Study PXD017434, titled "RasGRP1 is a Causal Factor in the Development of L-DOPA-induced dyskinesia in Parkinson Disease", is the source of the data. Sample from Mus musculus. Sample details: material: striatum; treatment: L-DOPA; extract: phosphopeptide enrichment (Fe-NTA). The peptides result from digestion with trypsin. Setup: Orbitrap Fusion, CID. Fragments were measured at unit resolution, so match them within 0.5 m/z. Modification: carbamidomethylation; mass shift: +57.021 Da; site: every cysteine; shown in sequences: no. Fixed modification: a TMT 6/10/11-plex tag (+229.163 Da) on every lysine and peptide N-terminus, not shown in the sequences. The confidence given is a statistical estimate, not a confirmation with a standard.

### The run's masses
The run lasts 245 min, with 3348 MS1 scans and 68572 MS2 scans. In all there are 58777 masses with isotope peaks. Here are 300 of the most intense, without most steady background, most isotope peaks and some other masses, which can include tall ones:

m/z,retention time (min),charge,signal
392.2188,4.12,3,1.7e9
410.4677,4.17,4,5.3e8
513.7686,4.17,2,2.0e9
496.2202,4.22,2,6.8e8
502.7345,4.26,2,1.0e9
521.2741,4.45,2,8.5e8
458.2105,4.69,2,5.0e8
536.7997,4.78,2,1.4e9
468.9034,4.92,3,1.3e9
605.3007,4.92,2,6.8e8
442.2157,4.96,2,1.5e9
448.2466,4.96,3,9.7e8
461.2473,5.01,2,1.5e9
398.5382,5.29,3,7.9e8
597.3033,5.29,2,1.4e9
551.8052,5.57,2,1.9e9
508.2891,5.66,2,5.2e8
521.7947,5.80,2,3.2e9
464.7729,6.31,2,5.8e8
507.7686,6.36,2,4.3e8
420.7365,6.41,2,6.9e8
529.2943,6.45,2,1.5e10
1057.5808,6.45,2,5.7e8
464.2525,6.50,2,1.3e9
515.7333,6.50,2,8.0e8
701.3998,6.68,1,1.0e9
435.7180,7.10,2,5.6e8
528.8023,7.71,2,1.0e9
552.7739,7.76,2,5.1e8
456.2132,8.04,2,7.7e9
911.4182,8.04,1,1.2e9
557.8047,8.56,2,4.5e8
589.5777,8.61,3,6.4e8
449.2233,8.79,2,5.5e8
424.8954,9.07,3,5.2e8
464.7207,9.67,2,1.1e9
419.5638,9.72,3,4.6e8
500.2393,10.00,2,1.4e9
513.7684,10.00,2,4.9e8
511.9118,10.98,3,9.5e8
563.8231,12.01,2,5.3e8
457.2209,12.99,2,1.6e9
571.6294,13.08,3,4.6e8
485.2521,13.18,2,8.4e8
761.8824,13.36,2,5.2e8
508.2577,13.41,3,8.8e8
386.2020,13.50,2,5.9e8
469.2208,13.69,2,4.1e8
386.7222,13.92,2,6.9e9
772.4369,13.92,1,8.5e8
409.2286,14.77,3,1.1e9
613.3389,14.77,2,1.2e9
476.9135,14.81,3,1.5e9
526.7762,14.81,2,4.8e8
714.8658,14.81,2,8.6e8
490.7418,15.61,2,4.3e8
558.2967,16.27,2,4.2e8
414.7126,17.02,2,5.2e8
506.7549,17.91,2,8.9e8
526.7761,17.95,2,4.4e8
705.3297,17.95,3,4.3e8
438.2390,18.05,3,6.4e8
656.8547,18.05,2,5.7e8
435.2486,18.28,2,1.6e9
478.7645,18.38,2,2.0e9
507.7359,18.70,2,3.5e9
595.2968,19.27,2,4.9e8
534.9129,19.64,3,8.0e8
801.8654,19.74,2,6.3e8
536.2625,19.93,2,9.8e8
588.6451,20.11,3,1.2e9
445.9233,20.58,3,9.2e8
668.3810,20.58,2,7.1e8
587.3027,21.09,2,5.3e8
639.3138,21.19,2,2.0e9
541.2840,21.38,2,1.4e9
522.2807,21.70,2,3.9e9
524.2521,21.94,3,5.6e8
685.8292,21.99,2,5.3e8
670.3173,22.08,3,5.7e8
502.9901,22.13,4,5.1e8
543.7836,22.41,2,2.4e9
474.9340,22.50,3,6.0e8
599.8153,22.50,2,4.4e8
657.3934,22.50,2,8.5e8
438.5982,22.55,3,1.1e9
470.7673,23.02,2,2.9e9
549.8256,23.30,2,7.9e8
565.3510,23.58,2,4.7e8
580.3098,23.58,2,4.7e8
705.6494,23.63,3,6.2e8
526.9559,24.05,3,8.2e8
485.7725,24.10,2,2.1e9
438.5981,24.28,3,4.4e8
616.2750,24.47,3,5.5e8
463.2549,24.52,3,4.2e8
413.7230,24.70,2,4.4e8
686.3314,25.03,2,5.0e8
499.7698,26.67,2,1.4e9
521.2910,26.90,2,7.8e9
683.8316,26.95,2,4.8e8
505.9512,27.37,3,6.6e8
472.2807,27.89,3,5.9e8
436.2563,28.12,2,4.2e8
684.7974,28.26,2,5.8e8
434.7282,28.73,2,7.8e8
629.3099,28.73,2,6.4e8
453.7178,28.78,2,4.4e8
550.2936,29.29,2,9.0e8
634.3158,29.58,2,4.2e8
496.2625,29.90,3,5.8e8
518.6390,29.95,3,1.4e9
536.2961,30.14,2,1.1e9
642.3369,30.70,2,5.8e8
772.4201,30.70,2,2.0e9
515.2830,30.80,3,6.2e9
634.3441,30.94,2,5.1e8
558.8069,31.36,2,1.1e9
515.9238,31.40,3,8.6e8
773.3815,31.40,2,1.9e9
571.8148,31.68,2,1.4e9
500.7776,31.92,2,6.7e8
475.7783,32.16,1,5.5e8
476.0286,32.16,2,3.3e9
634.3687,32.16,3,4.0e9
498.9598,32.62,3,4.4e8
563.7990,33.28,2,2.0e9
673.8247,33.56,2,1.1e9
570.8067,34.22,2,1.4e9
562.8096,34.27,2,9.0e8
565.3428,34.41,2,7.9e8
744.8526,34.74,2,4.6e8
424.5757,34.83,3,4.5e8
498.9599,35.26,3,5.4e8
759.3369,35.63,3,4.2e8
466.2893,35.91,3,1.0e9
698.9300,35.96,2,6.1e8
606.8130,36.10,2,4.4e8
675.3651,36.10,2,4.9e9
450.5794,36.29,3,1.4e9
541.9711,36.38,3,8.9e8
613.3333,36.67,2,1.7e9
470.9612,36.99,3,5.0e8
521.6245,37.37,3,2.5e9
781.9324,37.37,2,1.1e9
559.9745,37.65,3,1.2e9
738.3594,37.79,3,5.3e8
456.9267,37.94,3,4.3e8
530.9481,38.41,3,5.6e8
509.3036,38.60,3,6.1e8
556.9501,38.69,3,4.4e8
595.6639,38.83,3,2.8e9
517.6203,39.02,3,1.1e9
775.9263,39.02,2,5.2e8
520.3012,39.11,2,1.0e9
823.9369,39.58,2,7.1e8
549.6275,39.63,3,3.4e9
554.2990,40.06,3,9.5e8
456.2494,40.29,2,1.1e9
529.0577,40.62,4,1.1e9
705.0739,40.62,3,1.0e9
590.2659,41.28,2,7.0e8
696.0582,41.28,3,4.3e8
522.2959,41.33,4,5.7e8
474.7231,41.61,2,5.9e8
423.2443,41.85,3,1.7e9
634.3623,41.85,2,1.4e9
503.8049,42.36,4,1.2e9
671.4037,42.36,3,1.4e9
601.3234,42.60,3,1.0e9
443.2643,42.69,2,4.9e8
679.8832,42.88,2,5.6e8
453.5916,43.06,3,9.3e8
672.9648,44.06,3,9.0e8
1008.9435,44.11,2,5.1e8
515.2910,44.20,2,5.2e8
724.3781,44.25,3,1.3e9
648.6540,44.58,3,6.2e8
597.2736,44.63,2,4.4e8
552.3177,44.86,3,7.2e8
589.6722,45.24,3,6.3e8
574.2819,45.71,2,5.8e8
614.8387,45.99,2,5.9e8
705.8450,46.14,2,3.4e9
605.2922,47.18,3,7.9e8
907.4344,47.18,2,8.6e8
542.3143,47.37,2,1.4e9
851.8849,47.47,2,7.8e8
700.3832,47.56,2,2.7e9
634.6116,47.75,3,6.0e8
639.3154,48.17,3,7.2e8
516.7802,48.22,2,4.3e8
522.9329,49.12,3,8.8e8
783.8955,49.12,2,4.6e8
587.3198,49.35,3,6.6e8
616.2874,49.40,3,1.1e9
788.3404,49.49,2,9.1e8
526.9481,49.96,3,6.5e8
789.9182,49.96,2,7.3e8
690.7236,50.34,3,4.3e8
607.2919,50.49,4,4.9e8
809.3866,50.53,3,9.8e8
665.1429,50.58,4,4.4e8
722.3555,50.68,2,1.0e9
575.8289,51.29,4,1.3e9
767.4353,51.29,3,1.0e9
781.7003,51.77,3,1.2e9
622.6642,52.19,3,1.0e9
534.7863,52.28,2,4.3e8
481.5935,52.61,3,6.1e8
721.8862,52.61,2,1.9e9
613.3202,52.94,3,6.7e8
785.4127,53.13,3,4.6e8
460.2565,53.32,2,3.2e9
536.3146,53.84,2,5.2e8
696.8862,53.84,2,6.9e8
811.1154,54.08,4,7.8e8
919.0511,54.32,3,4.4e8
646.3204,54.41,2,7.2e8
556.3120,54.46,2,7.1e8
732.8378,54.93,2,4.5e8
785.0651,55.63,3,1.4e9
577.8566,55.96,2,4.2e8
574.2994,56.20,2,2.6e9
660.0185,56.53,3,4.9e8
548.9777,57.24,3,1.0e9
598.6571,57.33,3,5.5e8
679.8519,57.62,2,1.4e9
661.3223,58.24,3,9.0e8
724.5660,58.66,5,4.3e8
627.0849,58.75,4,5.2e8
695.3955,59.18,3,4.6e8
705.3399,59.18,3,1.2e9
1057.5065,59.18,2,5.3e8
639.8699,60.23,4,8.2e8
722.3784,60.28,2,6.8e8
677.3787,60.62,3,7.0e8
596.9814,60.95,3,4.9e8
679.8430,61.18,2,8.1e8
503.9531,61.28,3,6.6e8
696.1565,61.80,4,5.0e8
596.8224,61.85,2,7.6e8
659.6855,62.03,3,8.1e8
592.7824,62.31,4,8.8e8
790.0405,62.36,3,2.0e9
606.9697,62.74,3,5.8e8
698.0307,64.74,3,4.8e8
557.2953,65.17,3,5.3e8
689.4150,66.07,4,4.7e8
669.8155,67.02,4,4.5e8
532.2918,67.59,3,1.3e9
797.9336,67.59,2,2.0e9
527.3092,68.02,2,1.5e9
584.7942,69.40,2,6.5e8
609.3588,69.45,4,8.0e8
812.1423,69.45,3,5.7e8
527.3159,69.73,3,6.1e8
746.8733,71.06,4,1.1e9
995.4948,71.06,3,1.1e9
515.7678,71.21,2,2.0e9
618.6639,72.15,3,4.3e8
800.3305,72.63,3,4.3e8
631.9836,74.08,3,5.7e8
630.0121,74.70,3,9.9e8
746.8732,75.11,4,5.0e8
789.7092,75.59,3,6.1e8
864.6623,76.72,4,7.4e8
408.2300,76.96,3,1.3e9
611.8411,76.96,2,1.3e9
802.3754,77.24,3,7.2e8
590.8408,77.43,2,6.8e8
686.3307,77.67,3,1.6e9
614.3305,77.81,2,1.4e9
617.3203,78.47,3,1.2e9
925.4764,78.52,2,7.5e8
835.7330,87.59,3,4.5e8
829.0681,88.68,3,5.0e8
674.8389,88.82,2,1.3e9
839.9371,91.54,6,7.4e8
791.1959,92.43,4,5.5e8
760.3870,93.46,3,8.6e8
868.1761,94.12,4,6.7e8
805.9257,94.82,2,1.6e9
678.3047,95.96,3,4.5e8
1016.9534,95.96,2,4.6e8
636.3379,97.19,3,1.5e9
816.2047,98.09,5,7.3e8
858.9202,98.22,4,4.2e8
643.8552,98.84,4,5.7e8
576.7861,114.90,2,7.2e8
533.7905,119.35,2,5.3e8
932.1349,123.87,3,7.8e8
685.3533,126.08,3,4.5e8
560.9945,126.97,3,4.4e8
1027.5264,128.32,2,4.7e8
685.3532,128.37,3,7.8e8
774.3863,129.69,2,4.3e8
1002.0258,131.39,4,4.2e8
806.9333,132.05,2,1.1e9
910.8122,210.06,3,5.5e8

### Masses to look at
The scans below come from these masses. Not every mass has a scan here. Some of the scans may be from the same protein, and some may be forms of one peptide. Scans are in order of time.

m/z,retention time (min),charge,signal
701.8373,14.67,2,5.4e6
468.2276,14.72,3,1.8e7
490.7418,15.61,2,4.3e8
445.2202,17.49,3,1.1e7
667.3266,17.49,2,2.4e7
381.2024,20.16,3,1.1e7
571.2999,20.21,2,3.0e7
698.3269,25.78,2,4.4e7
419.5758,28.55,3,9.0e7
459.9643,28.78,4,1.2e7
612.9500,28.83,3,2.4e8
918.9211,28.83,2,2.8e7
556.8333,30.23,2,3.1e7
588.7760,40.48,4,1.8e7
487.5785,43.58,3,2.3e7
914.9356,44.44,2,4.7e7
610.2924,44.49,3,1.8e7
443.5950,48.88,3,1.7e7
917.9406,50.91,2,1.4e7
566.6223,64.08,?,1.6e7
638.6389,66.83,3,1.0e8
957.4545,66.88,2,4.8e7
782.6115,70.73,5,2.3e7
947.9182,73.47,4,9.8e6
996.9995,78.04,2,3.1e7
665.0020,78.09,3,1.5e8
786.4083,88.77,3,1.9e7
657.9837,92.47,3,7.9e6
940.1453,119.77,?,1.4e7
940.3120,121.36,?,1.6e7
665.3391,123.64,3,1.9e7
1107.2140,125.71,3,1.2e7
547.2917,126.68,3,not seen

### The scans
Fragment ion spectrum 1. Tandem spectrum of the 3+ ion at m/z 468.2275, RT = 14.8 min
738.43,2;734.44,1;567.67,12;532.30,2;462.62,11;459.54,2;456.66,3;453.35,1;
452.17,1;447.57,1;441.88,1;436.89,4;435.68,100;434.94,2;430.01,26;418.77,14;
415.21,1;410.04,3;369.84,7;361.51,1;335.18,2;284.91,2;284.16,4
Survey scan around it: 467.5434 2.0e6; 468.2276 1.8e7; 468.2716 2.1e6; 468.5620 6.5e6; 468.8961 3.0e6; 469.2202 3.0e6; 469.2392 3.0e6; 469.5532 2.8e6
Peak annotations: y5 at 567.67; y5++ at 284.16; y6 at 734.44; b3 at 532.30; b5-H3PO4 at 738.43; b5-H3PO4++ at 369.84; precursor-H3PO4+++ at 435.68; precursor-H2O+++ at 462.62
Match: TSNHS[+79.9663]PPTPR, probability 90%

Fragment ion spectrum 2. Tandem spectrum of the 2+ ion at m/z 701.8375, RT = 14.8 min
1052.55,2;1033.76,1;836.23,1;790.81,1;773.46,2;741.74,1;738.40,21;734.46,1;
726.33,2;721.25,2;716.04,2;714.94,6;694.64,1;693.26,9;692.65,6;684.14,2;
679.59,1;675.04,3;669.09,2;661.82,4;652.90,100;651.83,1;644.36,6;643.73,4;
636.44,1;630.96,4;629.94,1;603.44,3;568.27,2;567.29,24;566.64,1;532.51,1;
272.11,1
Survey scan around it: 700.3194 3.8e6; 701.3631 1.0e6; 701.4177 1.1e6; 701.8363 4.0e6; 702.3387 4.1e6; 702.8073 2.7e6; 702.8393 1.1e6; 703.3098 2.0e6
Peak annotations: y2 at 272.11; y5 at 567.29; y7-H3PO4 at 773.46; b5-H3PO4 at 738.40; precursor-H3PO4++ at 652.90; precursor-H2O++ at 692.65; y5 13C at 568.27
Match: TSNHS[+79.9663]PPTPR, probability 90%

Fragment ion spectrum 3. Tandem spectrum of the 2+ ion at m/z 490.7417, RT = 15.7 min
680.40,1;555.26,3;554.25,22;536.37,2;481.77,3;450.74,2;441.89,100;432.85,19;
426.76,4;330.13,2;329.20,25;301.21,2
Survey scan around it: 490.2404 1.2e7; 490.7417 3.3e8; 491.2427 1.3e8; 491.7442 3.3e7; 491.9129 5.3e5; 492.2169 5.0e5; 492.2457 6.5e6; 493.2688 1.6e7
Peak annotations: y3 at 329.20; b1 at 301.21; b4-H3PO4 at 554.25; precursor-H3PO4++ at 441.89; precursor-H2O++ at 481.77; b4-H3PO4 13C at 555.26
Match: APSS[+79.9663]PGR, probability 75%; alternatively APS[+79.9663]SPGR, probability 10%
The fragments leave the site open.

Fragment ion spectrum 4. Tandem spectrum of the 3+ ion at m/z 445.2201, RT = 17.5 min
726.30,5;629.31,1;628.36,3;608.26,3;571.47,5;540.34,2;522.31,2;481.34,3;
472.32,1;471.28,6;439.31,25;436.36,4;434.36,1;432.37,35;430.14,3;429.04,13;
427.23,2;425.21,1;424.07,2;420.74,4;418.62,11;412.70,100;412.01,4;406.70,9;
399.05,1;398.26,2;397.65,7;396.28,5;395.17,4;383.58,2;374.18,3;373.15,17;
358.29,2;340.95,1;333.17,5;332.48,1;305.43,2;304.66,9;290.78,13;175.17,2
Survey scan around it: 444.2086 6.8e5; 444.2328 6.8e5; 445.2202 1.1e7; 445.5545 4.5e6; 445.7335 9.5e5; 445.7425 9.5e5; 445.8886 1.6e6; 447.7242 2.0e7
Peak annotations: y3 at 373.15; y6 at 726.30; b1 at 358.29; b2 at 471.28; b3 at 608.26; b3++ at 304.66; b4++ at 333.17; b5++ at 397.65; y6-H3PO4 at 628.36; y7++ or b6-H3PO4++ at 432.37; precursor-H3PO4+++ at 412.70; precursor-H2O+++ at 439.31; y3 13C at 374.18; b2 13C at 472.32; y6-H3PO4 13C at 629.31
Match: QLHGES[+79.9663]PTR, probability 98%

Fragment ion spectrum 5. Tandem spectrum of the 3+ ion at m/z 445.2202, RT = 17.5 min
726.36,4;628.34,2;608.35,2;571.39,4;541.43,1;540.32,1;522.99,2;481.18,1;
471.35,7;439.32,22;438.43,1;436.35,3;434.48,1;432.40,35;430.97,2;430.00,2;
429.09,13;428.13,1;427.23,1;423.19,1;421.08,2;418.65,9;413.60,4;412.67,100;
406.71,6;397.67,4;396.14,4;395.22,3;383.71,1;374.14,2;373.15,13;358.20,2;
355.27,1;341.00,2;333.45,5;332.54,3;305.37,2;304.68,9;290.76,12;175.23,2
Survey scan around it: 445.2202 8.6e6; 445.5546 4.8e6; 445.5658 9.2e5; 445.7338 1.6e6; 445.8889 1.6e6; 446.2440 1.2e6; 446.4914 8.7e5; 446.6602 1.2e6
The same precursor as scan 4 and at about the same time. Shared peaks include that scan's b2, b3++, b4++, b5++, y3 and y6.
Peak annotations: y3 at 373.15; y6 at 726.36; b2 at 471.35; b3++ at 304.68; b4++ at 333.45; b5++ at 397.67; y6-H3PO4 at 628.34; y7++ or b6-H3PO4++ at 432.40; precursor-H3PO4+++ at 412.67; precursor-H2O+++ at 439.32; y3 13C at 374.14
Match: QLHGES[+79.9663]PTR, probability 98%

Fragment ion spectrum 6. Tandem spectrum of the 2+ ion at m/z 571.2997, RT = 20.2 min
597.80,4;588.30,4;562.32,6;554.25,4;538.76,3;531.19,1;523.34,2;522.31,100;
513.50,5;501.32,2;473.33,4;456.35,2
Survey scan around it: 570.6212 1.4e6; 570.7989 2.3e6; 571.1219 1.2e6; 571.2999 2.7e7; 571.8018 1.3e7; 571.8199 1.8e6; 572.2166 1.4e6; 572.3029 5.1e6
Peak annotations: y4 at 554.25; b2 at 473.33; b3 at 588.30; precursor-H3PO4++ at 522.31; precursor-H2O++ at 562.32
Match: RSDS[+79.9663]LVR, probability 90%

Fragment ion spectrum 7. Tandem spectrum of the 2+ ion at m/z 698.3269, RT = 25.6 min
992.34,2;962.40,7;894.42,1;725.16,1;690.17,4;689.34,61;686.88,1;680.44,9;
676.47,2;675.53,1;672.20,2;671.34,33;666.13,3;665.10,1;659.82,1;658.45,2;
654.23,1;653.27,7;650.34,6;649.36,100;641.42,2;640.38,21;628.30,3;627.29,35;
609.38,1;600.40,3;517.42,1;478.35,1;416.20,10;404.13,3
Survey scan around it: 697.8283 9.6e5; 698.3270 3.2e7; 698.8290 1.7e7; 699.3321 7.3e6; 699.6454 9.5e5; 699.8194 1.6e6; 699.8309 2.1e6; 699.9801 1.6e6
Peak annotations: b2 at 404.13; y9-H3PO4 at 894.42; a5 at 658.45; precursor-H3PO4++ at 649.36; precursor-H2O++ at 689.34
Match: SSPGQPSSS[+79.9663]PR, probability 35%; alternatively SSPGQPSS[+79.9663]SPR, probability 10%; alternatively SSPGQPS[+79.9663]SSPR, probability 10%
The fragments leave the site open.

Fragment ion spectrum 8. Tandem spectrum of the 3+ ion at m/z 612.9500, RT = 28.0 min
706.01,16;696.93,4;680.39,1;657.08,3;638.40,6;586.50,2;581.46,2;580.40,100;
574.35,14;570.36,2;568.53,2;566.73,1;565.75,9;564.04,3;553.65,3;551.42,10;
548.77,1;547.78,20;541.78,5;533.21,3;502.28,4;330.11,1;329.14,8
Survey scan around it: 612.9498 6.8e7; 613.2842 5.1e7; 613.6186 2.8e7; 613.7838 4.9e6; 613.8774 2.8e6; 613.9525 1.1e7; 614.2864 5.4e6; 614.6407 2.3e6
Peak annotations: y3 at 329.14; y10++ at 551.42; y10-H3PO4++ at 502.28; b4-H3PO4 at 638.40; b11-H3PO4++ at 706.01; precursor-H3PO4+++ at 580.40
Match: THTS[+79.9663]PPRAPSS[+79.9663]PGR, probability 60%; alternatively T[+79.9663]HTSPPRAPSS[+79.9663]PGR, probability 15%; alternatively THT[+79.9663]SPPRAPSS[+79.9663]PGR, probability 5%
The fragments leave the site open.

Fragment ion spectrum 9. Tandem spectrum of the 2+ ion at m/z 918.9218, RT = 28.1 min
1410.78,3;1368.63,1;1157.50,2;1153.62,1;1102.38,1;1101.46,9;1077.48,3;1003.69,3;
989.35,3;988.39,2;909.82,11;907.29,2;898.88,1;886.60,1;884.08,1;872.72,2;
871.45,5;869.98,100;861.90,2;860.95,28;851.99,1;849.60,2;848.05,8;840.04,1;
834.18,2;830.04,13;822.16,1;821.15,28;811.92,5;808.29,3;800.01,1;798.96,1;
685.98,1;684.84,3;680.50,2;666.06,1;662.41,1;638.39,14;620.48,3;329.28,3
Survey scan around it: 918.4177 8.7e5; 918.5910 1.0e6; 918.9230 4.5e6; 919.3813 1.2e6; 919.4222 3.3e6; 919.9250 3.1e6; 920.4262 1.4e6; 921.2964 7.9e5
Peak annotations: y3 at 329.28; y10 at 1101.46; b8 at 1157.50; y10-H3PO4 at 1003.69; b4-H3PO4 at 638.39; b7-H3PO4 at 988.39; b11-H3PO4 at 1410.78; precursor-H3PO4++ at 869.98; precursor-H2O++ at 909.82; y10 13C at 1102.38
Match: THTS[+79.9663]PPRAPSS[+79.9663]PGR, probability 45%; alternatively THTS[+79.9663]PPRAPS[+79.9663]SPGR, probability 25%; alternatively T[+79.9663]HTSPPRAPSS[+79.9663]PGR, probability 5%
The fragments leave the site open.

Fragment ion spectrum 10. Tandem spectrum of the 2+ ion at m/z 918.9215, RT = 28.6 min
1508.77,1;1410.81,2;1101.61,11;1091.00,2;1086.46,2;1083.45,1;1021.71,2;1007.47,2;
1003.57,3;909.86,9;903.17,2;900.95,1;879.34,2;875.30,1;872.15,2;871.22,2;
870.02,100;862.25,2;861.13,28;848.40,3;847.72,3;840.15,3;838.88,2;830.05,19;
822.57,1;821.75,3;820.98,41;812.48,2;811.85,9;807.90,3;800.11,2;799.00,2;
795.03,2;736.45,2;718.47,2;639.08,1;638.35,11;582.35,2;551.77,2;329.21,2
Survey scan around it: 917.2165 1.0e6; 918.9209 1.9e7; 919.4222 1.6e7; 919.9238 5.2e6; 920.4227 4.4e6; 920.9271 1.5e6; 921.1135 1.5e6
Peak annotations: y3 at 329.21; y10 at 1101.61; b7 at 1086.46; y6-H3PO4 at 582.35; y10-H3PO4 at 1003.57; b4-H3PO4 at 638.35; b11-H3PO4 at 1410.81; precursor-H3PO4++ at 870.02; precursor-H2O++ at 909.86
Match: THTS[+79.9663]PPRAPSS[+79.9663]PGR, probability 45%; alternatively T[+79.9663]HTSPPRAPSS[+79.9663]PGR, probability 20%; alternatively THTS[+79.9663]PPRAPS[+79.9663]SPGR, probability 10%; alternatively THT[+79.9663]SPPRAPSS[+79.9663]PGR, probability 5%
The fragments leave the site open.

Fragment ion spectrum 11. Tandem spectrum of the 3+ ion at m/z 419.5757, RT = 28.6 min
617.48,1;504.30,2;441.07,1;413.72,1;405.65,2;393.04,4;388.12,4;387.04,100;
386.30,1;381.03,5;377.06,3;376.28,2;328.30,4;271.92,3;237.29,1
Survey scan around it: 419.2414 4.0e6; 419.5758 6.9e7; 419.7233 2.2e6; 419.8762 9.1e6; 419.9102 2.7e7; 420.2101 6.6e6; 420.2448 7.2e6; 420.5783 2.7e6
Peak annotations: y3 at 504.30; y4 at 617.48; b3-H3PO4++ at 271.92; b4-H3PO4++ at 328.30; precursor-H3PO4+++ at 387.04
Match: RSS[+79.9663]IGAK, probability 50%; alternatively RSS[+79.9663]LGAK, probability 35%; alternatively RS[+79.9663]SLGAK, probability 15%

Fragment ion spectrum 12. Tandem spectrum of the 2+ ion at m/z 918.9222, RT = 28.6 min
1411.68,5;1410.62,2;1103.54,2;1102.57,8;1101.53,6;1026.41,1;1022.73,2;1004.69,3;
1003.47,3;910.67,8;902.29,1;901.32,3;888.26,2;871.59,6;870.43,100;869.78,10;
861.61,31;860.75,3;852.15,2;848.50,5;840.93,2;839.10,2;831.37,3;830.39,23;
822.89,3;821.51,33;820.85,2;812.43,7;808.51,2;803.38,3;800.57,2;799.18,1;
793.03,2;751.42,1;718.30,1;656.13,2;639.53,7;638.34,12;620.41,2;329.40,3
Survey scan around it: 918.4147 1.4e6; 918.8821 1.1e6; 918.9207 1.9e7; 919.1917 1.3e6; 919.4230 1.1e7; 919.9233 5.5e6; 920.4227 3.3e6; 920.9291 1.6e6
Peak annotations: y3 at 329.40; y9 at 1004.69; y10 at 1101.53; y10-H3PO4 at 1003.47; b4-H3PO4 at 638.34; precursor-H3PO4++ at 870.43
Match: THTS[+79.9663]PPRAPSS[+79.9663]PGR, probability 60%; alternatively THTS[+79.9663]PPRAPS[+79.9663]SPGR, probability 10%; alternatively T[+79.9663]HTSPPRAPSS[+79.9663]PGR, probability 10%
The fragments leave the site open.

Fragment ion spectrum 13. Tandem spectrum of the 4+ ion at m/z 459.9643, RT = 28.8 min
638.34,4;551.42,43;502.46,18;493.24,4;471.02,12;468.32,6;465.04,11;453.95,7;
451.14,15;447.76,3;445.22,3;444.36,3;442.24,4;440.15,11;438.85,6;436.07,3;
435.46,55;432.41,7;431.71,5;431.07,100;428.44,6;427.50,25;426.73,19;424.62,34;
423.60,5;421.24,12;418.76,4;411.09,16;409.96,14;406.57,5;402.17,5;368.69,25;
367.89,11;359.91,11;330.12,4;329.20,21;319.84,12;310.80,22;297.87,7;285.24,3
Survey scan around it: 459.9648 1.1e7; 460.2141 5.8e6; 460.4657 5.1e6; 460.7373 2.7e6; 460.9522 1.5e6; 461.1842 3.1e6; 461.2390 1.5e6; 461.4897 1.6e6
Peak annotations: y3 at 329.20; y10++ at 551.42; b2 at 468.32; b4-H3PO4 at 638.34; b4-H3PO4++ at 319.84; a2 at 440.15; b4++ or b5-H3PO4++ at 368.69; y10-H3PO4++ or y9++ at 502.46; precursor-H3PO4++++ at 435.46
Match: THTS[+79.9663]PPRAPSS[+79.9663]PGR, probability 70%; alternatively THTS[+79.9663]PPRAPS[+79.9663]SPGR, probability 10%; alternatively THT[+79.9663]SPPRAPSS[+79.9663]PGR, probability 5%
The fragments leave the site open.

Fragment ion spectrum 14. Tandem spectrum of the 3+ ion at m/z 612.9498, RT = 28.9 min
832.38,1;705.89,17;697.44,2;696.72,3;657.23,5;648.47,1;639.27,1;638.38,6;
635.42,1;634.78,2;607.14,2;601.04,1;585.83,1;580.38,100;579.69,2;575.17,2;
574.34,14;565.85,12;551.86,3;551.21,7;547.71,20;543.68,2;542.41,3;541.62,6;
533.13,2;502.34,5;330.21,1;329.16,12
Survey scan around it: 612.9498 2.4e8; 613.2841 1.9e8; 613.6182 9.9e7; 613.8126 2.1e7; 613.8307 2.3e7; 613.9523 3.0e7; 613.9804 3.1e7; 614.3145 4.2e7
Peak annotations: y3 at 329.16; y10-H3PO4++ at 502.34; b4-H3PO4 at 638.38; b11-H3PO4++ at 705.89; precursor-H3PO4+++ at 580.38; b4-H3PO4 13C at 639.27
Match: THTS[+79.9663]PPRAPSS[+79.9663]PGR, probability 90%; alternatively THTS[+79.9663]PPRAPS[+79.9663]SPGR, probability 5%
The fragments leave the site open.

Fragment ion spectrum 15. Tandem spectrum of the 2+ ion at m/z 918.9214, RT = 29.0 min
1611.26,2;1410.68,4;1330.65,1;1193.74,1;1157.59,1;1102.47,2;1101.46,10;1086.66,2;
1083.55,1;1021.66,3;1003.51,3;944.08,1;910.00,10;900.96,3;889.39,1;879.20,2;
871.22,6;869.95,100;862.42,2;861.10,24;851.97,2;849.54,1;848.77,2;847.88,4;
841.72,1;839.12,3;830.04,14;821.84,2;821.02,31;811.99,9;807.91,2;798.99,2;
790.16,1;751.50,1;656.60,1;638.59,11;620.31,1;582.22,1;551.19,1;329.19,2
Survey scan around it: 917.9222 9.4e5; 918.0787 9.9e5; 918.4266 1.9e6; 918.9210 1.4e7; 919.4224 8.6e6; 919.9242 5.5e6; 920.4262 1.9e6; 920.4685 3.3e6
Peak annotations: y3 at 329.19; y10 at 1101.46; b8 at 1157.59; y6-H3PO4 at 582.22; y10-H3PO4 at 1003.51; b4-H3PO4 at 638.59; b11-H3PO4 at 1410.68; precursor-H3PO4++ at 869.95; precursor-H2O++ at 910.00; y10 13C at 1102.47
Match: THTS[+79.9663]PPRAPSS[+79.9663]PGR, probability 65%; alternatively THTS[+79.9663]PPRAPS[+79.9663]SPGR, probability 10%; alternatively T[+79.9663]HTSPPRAPSS[+79.9663]PGR, probability 10%
The fragments leave the site open.

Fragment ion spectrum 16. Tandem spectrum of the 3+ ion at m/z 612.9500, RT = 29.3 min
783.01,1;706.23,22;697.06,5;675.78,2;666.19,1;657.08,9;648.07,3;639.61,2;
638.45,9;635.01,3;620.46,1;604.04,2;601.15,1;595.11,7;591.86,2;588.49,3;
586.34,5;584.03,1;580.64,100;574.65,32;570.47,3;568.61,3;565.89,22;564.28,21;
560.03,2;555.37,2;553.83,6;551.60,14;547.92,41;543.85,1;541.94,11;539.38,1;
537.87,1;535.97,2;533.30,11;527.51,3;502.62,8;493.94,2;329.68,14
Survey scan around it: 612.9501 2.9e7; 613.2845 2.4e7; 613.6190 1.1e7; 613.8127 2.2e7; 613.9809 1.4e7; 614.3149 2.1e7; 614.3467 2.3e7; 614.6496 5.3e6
Peak annotations: y10++ at 551.60; y11++ at 635.01; b4-H3PO4 at 638.45; b8-H2O++ at 570.47; b11-H3PO4++ at 706.23; y9++ or y10-H3PO4++ at 502.62; precursor-H3PO4+++ at 580.64; b4-H3PO4 13C at 639.61
Match: THTS[+79.9663]PPRAPSS[+79.9663]PGR, probability 50%; alternatively T[+79.9663]HTSPPRAPSS[+79.9663]PGR, probability 15%; alternatively THTSPPRAPS[+79.9663]S[+79.9663]PGR, probability 5%; alternatively THT[+79.9663]SPPRAPSS[+79.9663]PGR, probability 5%
The fragments leave the site open.

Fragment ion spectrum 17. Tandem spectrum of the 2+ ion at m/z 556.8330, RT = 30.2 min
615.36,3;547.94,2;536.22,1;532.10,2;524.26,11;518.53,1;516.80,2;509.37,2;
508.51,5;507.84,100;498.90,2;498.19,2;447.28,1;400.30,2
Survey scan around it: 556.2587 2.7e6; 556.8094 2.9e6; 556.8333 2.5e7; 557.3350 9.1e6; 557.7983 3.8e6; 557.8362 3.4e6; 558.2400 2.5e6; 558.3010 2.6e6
Peak annotations: no ion series assigned
Match: no confident match

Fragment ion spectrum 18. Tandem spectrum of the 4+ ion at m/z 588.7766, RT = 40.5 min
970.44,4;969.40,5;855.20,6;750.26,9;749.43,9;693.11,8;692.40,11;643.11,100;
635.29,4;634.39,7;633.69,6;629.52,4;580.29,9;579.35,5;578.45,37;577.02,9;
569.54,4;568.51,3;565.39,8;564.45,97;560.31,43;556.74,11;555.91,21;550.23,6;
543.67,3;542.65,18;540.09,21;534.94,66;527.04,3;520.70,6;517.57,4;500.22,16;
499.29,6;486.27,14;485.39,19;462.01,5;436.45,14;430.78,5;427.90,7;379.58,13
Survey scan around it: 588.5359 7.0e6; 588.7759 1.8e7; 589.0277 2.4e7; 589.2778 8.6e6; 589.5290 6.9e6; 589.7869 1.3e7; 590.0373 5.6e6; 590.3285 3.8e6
Peak annotations: y6++ at 430.78; y7++ at 499.29; y8++ at 542.65; y9++ at 578.45; y10++ at 643.11; y11++ at 692.40; y12++ at 749.43; b5 at 855.20; b6 at 969.40; b6++ at 485.39; b7++ at 534.94; b6-H3PO4++ at 436.45; b8-H3PO4++ at 550.23; b10-H3PO4++ at 629.52; b3-H3PO4 or y12+++ at 500.22; precursor-H3PO4++++ at 564.45
Match: S[+79.9663]NSQENVEASHPSQDGK, probability 75%; alternatively SNS[+79.9663]QENVEASHPSQDGK, probability 15%
The fragments leave the site open.

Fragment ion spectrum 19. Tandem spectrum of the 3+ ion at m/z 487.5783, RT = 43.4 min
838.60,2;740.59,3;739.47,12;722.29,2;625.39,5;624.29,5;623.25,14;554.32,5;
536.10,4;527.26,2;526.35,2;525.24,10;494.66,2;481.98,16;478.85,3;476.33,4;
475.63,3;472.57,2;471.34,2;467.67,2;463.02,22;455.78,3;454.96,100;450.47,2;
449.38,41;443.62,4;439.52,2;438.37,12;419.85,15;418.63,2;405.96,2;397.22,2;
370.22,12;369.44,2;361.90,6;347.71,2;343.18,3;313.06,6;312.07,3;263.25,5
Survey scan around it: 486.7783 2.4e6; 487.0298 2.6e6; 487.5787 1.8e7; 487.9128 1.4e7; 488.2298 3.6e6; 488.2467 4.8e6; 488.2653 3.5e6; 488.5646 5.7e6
Peak annotations: y4 at 536.10; y5 at 623.25; y6 at 722.29; b1 at 343.18; b3 at 554.32; b4 at 625.39; b5 at 739.47; b5++ at 370.22; b6++ at 419.85; b7++ at 463.02; y4-H3PO4 at 438.37; y5-H3PO4 at 525.24; y5-H3PO4++ at 263.25; precursor-H3PO4+++ at 454.96; precursor-H2O+++ at 481.98; y4-H3PO4 13C at 439.52; b5 13C at 740.59
Match: IPNANVSGS[+79.9663]HR, probability 90%; alternatively IPNANVS[+79.9663]GSHR, probability 10%
The fragments leave the site open.

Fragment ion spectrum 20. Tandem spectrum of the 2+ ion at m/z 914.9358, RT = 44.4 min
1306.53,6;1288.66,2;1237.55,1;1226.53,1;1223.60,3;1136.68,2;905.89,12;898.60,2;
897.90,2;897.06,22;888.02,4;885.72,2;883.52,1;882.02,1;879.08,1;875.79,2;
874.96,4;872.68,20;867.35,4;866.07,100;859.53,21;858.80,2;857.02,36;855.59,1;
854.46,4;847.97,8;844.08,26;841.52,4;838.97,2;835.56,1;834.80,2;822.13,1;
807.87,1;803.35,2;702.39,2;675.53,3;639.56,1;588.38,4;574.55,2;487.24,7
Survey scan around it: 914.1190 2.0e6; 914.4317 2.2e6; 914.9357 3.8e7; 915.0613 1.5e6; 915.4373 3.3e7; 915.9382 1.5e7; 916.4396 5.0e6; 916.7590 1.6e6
Peak annotations: y5 at 487.24; y6 at 588.38; y7 at 675.53; y9 at 859.53; b5 at 702.39; y9-H2O at 841.52; b7-H3PO4 at 872.68; b10-H2O at 1223.60; precursor-H3PO4++ at 866.07; precursor-H2O++ at 905.89
Match: TGSVQTS[+79.9663]PSSTPGTGR, probability 85%; alternatively TGSVQT[+79.9663]SPSSTPGTGR, probability 5%
The fragments leave the site open.

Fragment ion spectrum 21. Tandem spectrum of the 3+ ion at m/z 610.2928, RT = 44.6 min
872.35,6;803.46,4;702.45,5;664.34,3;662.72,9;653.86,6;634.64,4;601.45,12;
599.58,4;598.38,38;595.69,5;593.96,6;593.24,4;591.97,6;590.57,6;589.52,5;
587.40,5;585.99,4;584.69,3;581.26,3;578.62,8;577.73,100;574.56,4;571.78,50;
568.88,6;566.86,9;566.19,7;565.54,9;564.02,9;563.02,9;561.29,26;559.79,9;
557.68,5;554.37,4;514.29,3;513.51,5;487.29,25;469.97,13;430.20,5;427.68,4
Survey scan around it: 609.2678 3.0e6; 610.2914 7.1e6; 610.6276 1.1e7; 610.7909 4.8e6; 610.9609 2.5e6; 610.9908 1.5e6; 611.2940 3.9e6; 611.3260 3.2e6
Peak annotations: y5 at 487.29; y9++ at 430.20; b5 at 702.45; b6 at 803.46; b11-H2O++ at 662.72
Match: TGSVQTS[+79.9663]PSSTPGTGR, probability 40%; alternatively TGSVQTSPSST[+79.9663]PGTGR, probability 40%
The fragments leave the site open.

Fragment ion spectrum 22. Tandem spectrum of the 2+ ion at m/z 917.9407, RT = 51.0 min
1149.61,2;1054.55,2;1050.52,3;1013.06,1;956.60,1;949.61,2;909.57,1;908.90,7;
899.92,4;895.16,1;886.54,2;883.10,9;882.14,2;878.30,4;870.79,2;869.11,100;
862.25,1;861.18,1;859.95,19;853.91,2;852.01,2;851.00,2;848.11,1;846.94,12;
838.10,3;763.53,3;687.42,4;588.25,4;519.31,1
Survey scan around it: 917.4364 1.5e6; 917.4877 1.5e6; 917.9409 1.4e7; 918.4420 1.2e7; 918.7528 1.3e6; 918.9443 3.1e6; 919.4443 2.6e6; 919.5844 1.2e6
Peak annotations: y7 at 763.53; y10 at 1050.52; y11 at 1149.61; b6 at 886.54; b4-H3PO4 at 588.25; b5-H3PO4 at 687.42; precursor-H3PO4++ at 869.11; precursor-H2O++ at 908.90
Match: TSTS[+79.9663]VTSVNQASTSR, probability 70%; alternatively TS[+79.9663]TSVTSVNQASTSR, probability 10%
The fragments leave the site open.

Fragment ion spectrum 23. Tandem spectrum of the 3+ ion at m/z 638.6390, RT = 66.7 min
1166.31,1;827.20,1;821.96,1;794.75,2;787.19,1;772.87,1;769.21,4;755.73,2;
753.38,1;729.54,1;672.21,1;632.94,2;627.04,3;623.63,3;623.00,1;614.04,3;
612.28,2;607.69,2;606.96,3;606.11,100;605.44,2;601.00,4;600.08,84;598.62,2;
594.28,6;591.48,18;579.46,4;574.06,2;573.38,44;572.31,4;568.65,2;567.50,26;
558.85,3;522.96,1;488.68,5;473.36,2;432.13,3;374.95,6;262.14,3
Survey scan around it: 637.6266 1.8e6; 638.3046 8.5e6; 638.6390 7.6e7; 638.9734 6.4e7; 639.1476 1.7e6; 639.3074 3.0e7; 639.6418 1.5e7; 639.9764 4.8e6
Peak annotations: y2 at 262.14; y4++ at 374.95; y6++ at 488.68; y8-H3PO4++ at 574.06; y8-H2O++ at 614.04; y9-H3PO4++ at 623.63; precursor-H3PO4+++ at 606.11; precursor-H2O+++ at 632.94
Match: SSS[+79.9663]VTS[+79.9663]IDKESR, probability 30%; alternatively SSS[+79.9663]VT[+79.9663]SIDKESR, probability 20%; alternatively SS[+79.9663]SVTS[+79.9663]IDKESR, probability 10%; alternatively S[+79.9663]SSVTS[+79.9663]IDKESR, probability 10%
The fragments leave the site open.

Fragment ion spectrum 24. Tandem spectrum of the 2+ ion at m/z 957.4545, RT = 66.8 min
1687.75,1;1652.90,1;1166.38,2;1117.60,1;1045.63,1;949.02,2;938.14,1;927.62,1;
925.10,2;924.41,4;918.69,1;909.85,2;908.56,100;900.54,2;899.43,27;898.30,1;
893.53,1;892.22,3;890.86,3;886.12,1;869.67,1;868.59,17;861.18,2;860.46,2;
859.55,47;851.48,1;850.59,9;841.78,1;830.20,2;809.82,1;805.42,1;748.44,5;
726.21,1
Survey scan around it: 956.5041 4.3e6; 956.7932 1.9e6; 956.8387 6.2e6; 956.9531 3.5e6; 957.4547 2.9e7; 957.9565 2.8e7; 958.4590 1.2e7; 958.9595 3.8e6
Peak annotations: y4 at 748.44; precursor-H3PO4++ at 908.56
Match: S[+79.9663]SS[+79.9663]VTSIDKESR, probability 10%; alternatively SS[+79.9663]S[+79.9663]VTSIDKESR, probability 10%; alternatively S[+79.9663]S[+79.9663]SVTSIDKESR, probability 10%; alternatively S[+79.9663]SSVTS[+79.9663]IDKESR, probability 10%
The fragments leave the site open.

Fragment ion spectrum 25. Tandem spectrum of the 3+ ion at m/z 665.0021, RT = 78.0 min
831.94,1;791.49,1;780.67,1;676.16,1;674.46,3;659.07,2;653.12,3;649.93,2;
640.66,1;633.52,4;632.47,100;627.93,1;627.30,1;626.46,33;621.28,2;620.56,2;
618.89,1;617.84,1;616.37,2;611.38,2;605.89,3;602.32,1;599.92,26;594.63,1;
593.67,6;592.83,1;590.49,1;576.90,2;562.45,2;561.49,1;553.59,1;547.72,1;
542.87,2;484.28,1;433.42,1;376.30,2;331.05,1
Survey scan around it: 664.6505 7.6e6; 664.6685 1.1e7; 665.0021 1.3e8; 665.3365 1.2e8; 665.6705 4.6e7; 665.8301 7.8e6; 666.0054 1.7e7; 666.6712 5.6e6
Peak annotations: y4 at 674.46; y7++ at 542.87; precursor-H3PO4+++ at 632.47
Match: TPLS[+79.9663]NSRSS[+79.9663]LNAK, probability 20%; alternatively TPLSNS[+79.9663]RSS[+79.9663]LNAK, probability 20%; alternatively T[+79.9663]PLSNSRSS[+79.9663]LNAK, probability 15%; alternatively TPLSNS[+79.9663]RS[+79.9663]SLNAK, probability 10%
The fragments leave the site open.

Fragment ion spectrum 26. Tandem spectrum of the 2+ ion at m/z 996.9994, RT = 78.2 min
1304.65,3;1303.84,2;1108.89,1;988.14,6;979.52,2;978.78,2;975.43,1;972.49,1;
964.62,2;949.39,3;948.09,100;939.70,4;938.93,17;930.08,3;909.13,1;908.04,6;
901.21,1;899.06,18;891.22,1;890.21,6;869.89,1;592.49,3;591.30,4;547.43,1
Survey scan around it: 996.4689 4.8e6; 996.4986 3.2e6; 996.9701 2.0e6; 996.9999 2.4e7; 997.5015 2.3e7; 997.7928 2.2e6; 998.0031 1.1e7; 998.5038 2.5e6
Peak annotations: precursor-H3PO4++ at 948.09; precursor-H2O++ at 988.14
Match: T[+79.9663]PLSNS[+79.9663]RSSLNAK, probability 10%; alternatively T[+79.9663]PLSNSRS[+79.9663]SLNAK, probability 10%; alternatively T[+79.9663]PLSNSRSS[+79.9663]LNAK, probability 10%; alternatively T[+79.9663]PLS[+79.9663]NSRSSLNAK, probability 10%
The fragments leave the site open.

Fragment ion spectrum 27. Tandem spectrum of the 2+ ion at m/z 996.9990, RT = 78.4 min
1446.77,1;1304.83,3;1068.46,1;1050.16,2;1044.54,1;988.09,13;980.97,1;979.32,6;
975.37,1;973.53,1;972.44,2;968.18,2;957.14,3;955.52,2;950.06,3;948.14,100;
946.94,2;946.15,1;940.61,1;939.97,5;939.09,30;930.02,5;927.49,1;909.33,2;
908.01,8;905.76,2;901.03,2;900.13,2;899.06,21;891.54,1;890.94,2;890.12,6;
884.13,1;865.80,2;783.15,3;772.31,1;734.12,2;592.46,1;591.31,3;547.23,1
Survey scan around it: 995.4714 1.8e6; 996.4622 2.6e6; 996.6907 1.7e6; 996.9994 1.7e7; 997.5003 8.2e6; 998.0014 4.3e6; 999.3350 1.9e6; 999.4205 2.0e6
Peak annotations: precursor-H3PO4++ at 948.14; precursor-H2O++ at 988.09
Match: TPLS[+79.9663]NSRS[+79.9663]SLNAK, probability 10%; alternatively TPLS[+79.9663]NSRSS[+79.9663]LNAK, probability 10%; alternatively T[+79.9663]PLSNSRS[+79.9663]SLNAK, probability 5%; alternatively T[+79.9663]PLSNSRSS[+79.9663]LNAK, probability 5%
The fragments leave the site open.

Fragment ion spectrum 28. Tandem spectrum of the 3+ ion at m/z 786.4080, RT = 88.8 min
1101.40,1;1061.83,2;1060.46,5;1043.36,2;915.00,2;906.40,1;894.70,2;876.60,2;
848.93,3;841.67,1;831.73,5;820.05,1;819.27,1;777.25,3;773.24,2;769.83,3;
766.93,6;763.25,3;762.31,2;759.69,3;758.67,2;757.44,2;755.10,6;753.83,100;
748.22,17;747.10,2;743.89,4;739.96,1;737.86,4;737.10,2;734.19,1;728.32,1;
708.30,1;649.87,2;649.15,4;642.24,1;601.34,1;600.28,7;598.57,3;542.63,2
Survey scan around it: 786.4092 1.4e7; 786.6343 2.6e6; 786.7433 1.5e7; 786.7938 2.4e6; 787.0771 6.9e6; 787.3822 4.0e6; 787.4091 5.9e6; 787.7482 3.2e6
Peak annotations: y10 at 876.60; y12 at 1060.46; y15++ at 831.73; b4-H3PO4 at 598.57; b7-H3PO4++ at 600.28; precursor-H3PO4+++ at 753.83
Match: LVSS[+79.9663]KEDLAGPSAGSSSAR, probability 65%; alternatively LVS[+79.9663]SKEDLAGPSAGSSSAR, probability 25%
The fragments leave the site open.

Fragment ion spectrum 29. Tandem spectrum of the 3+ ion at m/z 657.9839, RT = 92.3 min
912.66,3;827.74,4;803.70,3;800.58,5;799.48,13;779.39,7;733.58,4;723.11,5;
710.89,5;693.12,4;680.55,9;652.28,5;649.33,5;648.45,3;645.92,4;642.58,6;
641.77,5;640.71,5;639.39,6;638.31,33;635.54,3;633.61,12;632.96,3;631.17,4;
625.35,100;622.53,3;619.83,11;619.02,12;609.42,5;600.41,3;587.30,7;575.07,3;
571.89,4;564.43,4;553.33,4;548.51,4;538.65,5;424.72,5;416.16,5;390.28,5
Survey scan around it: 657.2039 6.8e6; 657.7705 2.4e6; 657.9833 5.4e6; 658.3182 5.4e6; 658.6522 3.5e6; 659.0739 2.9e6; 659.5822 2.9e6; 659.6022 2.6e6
Peak annotations: y3 at 416.16; y4 at 553.33; y6 at 779.39; y9++ at 587.30; b5 at 799.48; precursor-H3PO4+++ at 625.35; b5 13C at 800.58
Match: DPIEDINS[+79.9663]PEHIQR, probability 90%

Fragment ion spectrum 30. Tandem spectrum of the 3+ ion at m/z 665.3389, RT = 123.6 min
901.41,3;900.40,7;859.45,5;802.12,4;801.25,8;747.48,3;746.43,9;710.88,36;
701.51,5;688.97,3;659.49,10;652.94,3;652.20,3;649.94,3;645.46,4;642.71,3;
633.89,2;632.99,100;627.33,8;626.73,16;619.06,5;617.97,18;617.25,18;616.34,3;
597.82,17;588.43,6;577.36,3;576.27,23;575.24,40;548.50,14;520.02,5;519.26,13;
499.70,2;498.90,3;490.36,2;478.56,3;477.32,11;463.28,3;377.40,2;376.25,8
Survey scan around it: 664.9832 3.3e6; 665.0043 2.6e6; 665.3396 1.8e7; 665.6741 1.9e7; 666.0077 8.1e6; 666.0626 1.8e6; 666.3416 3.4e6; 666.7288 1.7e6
Peak annotations: y1 at 376.25; y2 at 477.32; y7++ at 597.82; b3 at 575.24; b5 at 801.25; b6 at 900.40; b7++ at 519.26; y4-H3PO4 at 746.43; y5-H3PO4 at 859.45; y6-H3PO4++ at 498.90; y7-H3PO4++ at 548.50; b9-H3PO4++ at 617.25; precursor-H3PO4+++ at 632.99; precursor-H2O+++ at 659.49; y1 13C at 377.40; y4-H3PO4 13C at 747.48; b5 13C at 802.12; b6 13C at 901.41
Match: ETDPEVHLT[+79.9663]WTK, probability 90%; alternatively ETDPEVHLTWT[+79.9663]K, probability 10%
The fragments leave the site open.

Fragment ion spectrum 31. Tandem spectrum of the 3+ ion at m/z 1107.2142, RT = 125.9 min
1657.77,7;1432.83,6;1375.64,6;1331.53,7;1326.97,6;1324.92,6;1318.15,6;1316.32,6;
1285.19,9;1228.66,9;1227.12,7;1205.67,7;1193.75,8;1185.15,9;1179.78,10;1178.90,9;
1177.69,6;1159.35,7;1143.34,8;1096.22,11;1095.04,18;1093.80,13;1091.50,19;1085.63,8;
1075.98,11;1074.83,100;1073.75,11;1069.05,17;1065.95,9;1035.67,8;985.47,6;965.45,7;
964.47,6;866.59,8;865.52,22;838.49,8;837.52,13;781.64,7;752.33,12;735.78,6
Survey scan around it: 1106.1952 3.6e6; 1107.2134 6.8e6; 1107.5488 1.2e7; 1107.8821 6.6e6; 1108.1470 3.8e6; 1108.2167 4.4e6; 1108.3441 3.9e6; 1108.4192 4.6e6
Peak annotations: y4 at 752.33; y5 at 865.52; y6 at 964.47; y7 at 1035.67; y9 at 1326.97; b18++ at 1143.34; b19++ at 1178.90; b6-H2O at 837.52; precursor-H3PO4+++ at 1074.83; y5 13C at 866.59
Match: RPVSVSPSSSQEIS[+79.9663]ENQYAVICSEK, probability 45%; alternatively RPVSVSPSSSQEISENQY[+79.9663]AVICSEK, probability 10%; alternatively RPVSVS[+79.9663]PSSSQEISENQYAVICSEK, probability 10%; alternatively RPVSVSPSSS[+79.9663]QEISENQYAVICSEK, probability 5%
The fragments leave the site open.

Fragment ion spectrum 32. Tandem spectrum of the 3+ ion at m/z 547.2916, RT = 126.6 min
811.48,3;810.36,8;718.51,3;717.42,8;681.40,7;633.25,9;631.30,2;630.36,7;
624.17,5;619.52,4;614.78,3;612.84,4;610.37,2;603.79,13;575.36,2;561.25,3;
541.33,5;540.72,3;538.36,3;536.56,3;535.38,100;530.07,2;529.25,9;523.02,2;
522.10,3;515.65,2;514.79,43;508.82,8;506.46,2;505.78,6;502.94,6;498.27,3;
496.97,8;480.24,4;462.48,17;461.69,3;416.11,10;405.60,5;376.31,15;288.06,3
Peak annotations: y2 at 288.06; y4 at 529.25; y5 at 630.36; y6 at 717.42; y8++ at 480.24; b4 at 681.40; b5 at 810.36; b6++ at 462.48; b9-H2O++ at 603.79; y3 or y7++ at 416.11; y9-H2O++ or b3-H2O at 535.38; precursor-H3PO4+++ at 514.79; y4 13C at 530.07; y5 13C at 631.30; y6 13C at 718.51; b5 13C at 811.48
Match: GS[+79.9663]VQELSTIQIR, probability 99%

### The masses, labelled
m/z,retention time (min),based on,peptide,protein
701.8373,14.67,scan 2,TSNHS[+79.9663]PPTPR,Rims2
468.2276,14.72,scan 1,TSNHS[+79.9663]PPTPR,Rims2
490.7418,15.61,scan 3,APSS[+79.9663]PGR (site uncertain),Hepacam
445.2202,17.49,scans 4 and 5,QLHGES[+79.9663]PTR,Rims2
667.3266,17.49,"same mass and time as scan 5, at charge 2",QLHGES[+79.9663]PTR,Rims2
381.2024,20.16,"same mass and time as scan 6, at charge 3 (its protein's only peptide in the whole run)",RSDS[+79.9663]LVR,Fhip1b (or a close relative) (rests on one peptide)
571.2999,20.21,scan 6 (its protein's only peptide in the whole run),RSDS[+79.9663]LVR,Fhip1b (or a close relative) (rests on one peptide)
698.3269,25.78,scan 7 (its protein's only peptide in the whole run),SSPGQPSSS[+79.9663]PR (only a guess),"Zfp469, if the peptide is right (rests on one peptide)"
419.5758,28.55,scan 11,RSS[+79.9663]IGAK (site uncertain),Rims2 (or a close relative)
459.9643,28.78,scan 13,THTS[+79.9663]PPRAPSS[+79.9663]PGR (site uncertain),Hepacam
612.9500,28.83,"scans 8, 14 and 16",THTS[+79.9663]PPRAPSS[+79.9663]PGR (site uncertain),Hepacam
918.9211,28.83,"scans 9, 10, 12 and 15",THTS[+79.9663]PPRAPSS[+79.9663]PGR (site uncertain),Hepacam
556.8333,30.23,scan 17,no label,-
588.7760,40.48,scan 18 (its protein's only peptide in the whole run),S[+79.9663]NSQENVEASHPSQDGK (site uncertain),Apba1 (rests on one peptide)
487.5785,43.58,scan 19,IPNANVSGS[+79.9663]HR (site uncertain),Kcnd2
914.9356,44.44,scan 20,TGSVQTS[+79.9663]PSSTPGTGR (site uncertain),Rims2
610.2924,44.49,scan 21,TGSVQTS[+79.9663]PSSTPGTGR (only a guess),"Rims2, if the peptide is right"
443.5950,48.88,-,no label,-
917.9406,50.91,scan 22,TSTS[+79.9663]VTSVNQASTSR (uncertain),"Gabbr2, if the peptide is right"
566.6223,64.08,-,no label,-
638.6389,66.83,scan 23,SSS[+79.9663]VTS[+79.9663]IDKESR (only a guess),"Stxbp5, if the peptide is right"
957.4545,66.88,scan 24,S[+79.9663]SS[+79.9663]VTSIDKESR (only a guess),"Stxbp5, if the peptide is right"
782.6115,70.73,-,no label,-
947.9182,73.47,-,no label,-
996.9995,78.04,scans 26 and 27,T[+79.9663]PLSNS[+79.9663]RSSLNAK (only a guess),"Kcnd2, if the peptide is right"
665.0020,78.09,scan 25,TPLS[+79.9663]NSRSS[+79.9663]LNAK (only a guess),"Kcnd2, if the peptide is right"
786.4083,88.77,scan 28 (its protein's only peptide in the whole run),LVSS[+79.9663]KEDLAGPSAGSSSAR (site uncertain),Ralgps1 (rests on one peptide)
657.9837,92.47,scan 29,DPIEDINS[+79.9663]PEHIQR,Gabbr2
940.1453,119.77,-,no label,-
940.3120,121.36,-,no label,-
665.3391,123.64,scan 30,ETDPEVHLT[+79.9663]WTK (site uncertain),Slc12a5
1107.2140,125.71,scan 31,RPVSVSPSSSQEIS[+79.9663]ENQYAVICSEK (only a guess),"Stxbp5, if the peptide is right"
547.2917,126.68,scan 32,GS[+79.9663]VQELSTIQIR,Kcnd2

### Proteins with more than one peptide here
- Scans 1, 2, 4, 5, 11 and 20: 4 peptides of Regulating synaptic membrane exocytosis protein 2 (Rims2, Q9EQZ7). These scans cover residues 468-477, 960-968, 1089-1104 and 1266-1272 of its 1530 residues. 1 of the peptides could also come from a close relative. Scan 21 may belong here too.
- Scans 3, 10, 13, 14 and 15: 2 peptides of Hepatic and glial cell adhesion molecule (Hepacam, Q640R3). These scans cover residues 376-389 of its 418 residues. Scans 8, 9, 12 and 16 may belong here too.
- Scans 19 and 32: 2 peptides of A-type voltage-gated potassium channel KCND2 (Kcnd2, Q9Z0V2). These scans cover residues 540-562 of its 630 residues. Scans 25, 26 and 27 may belong here too.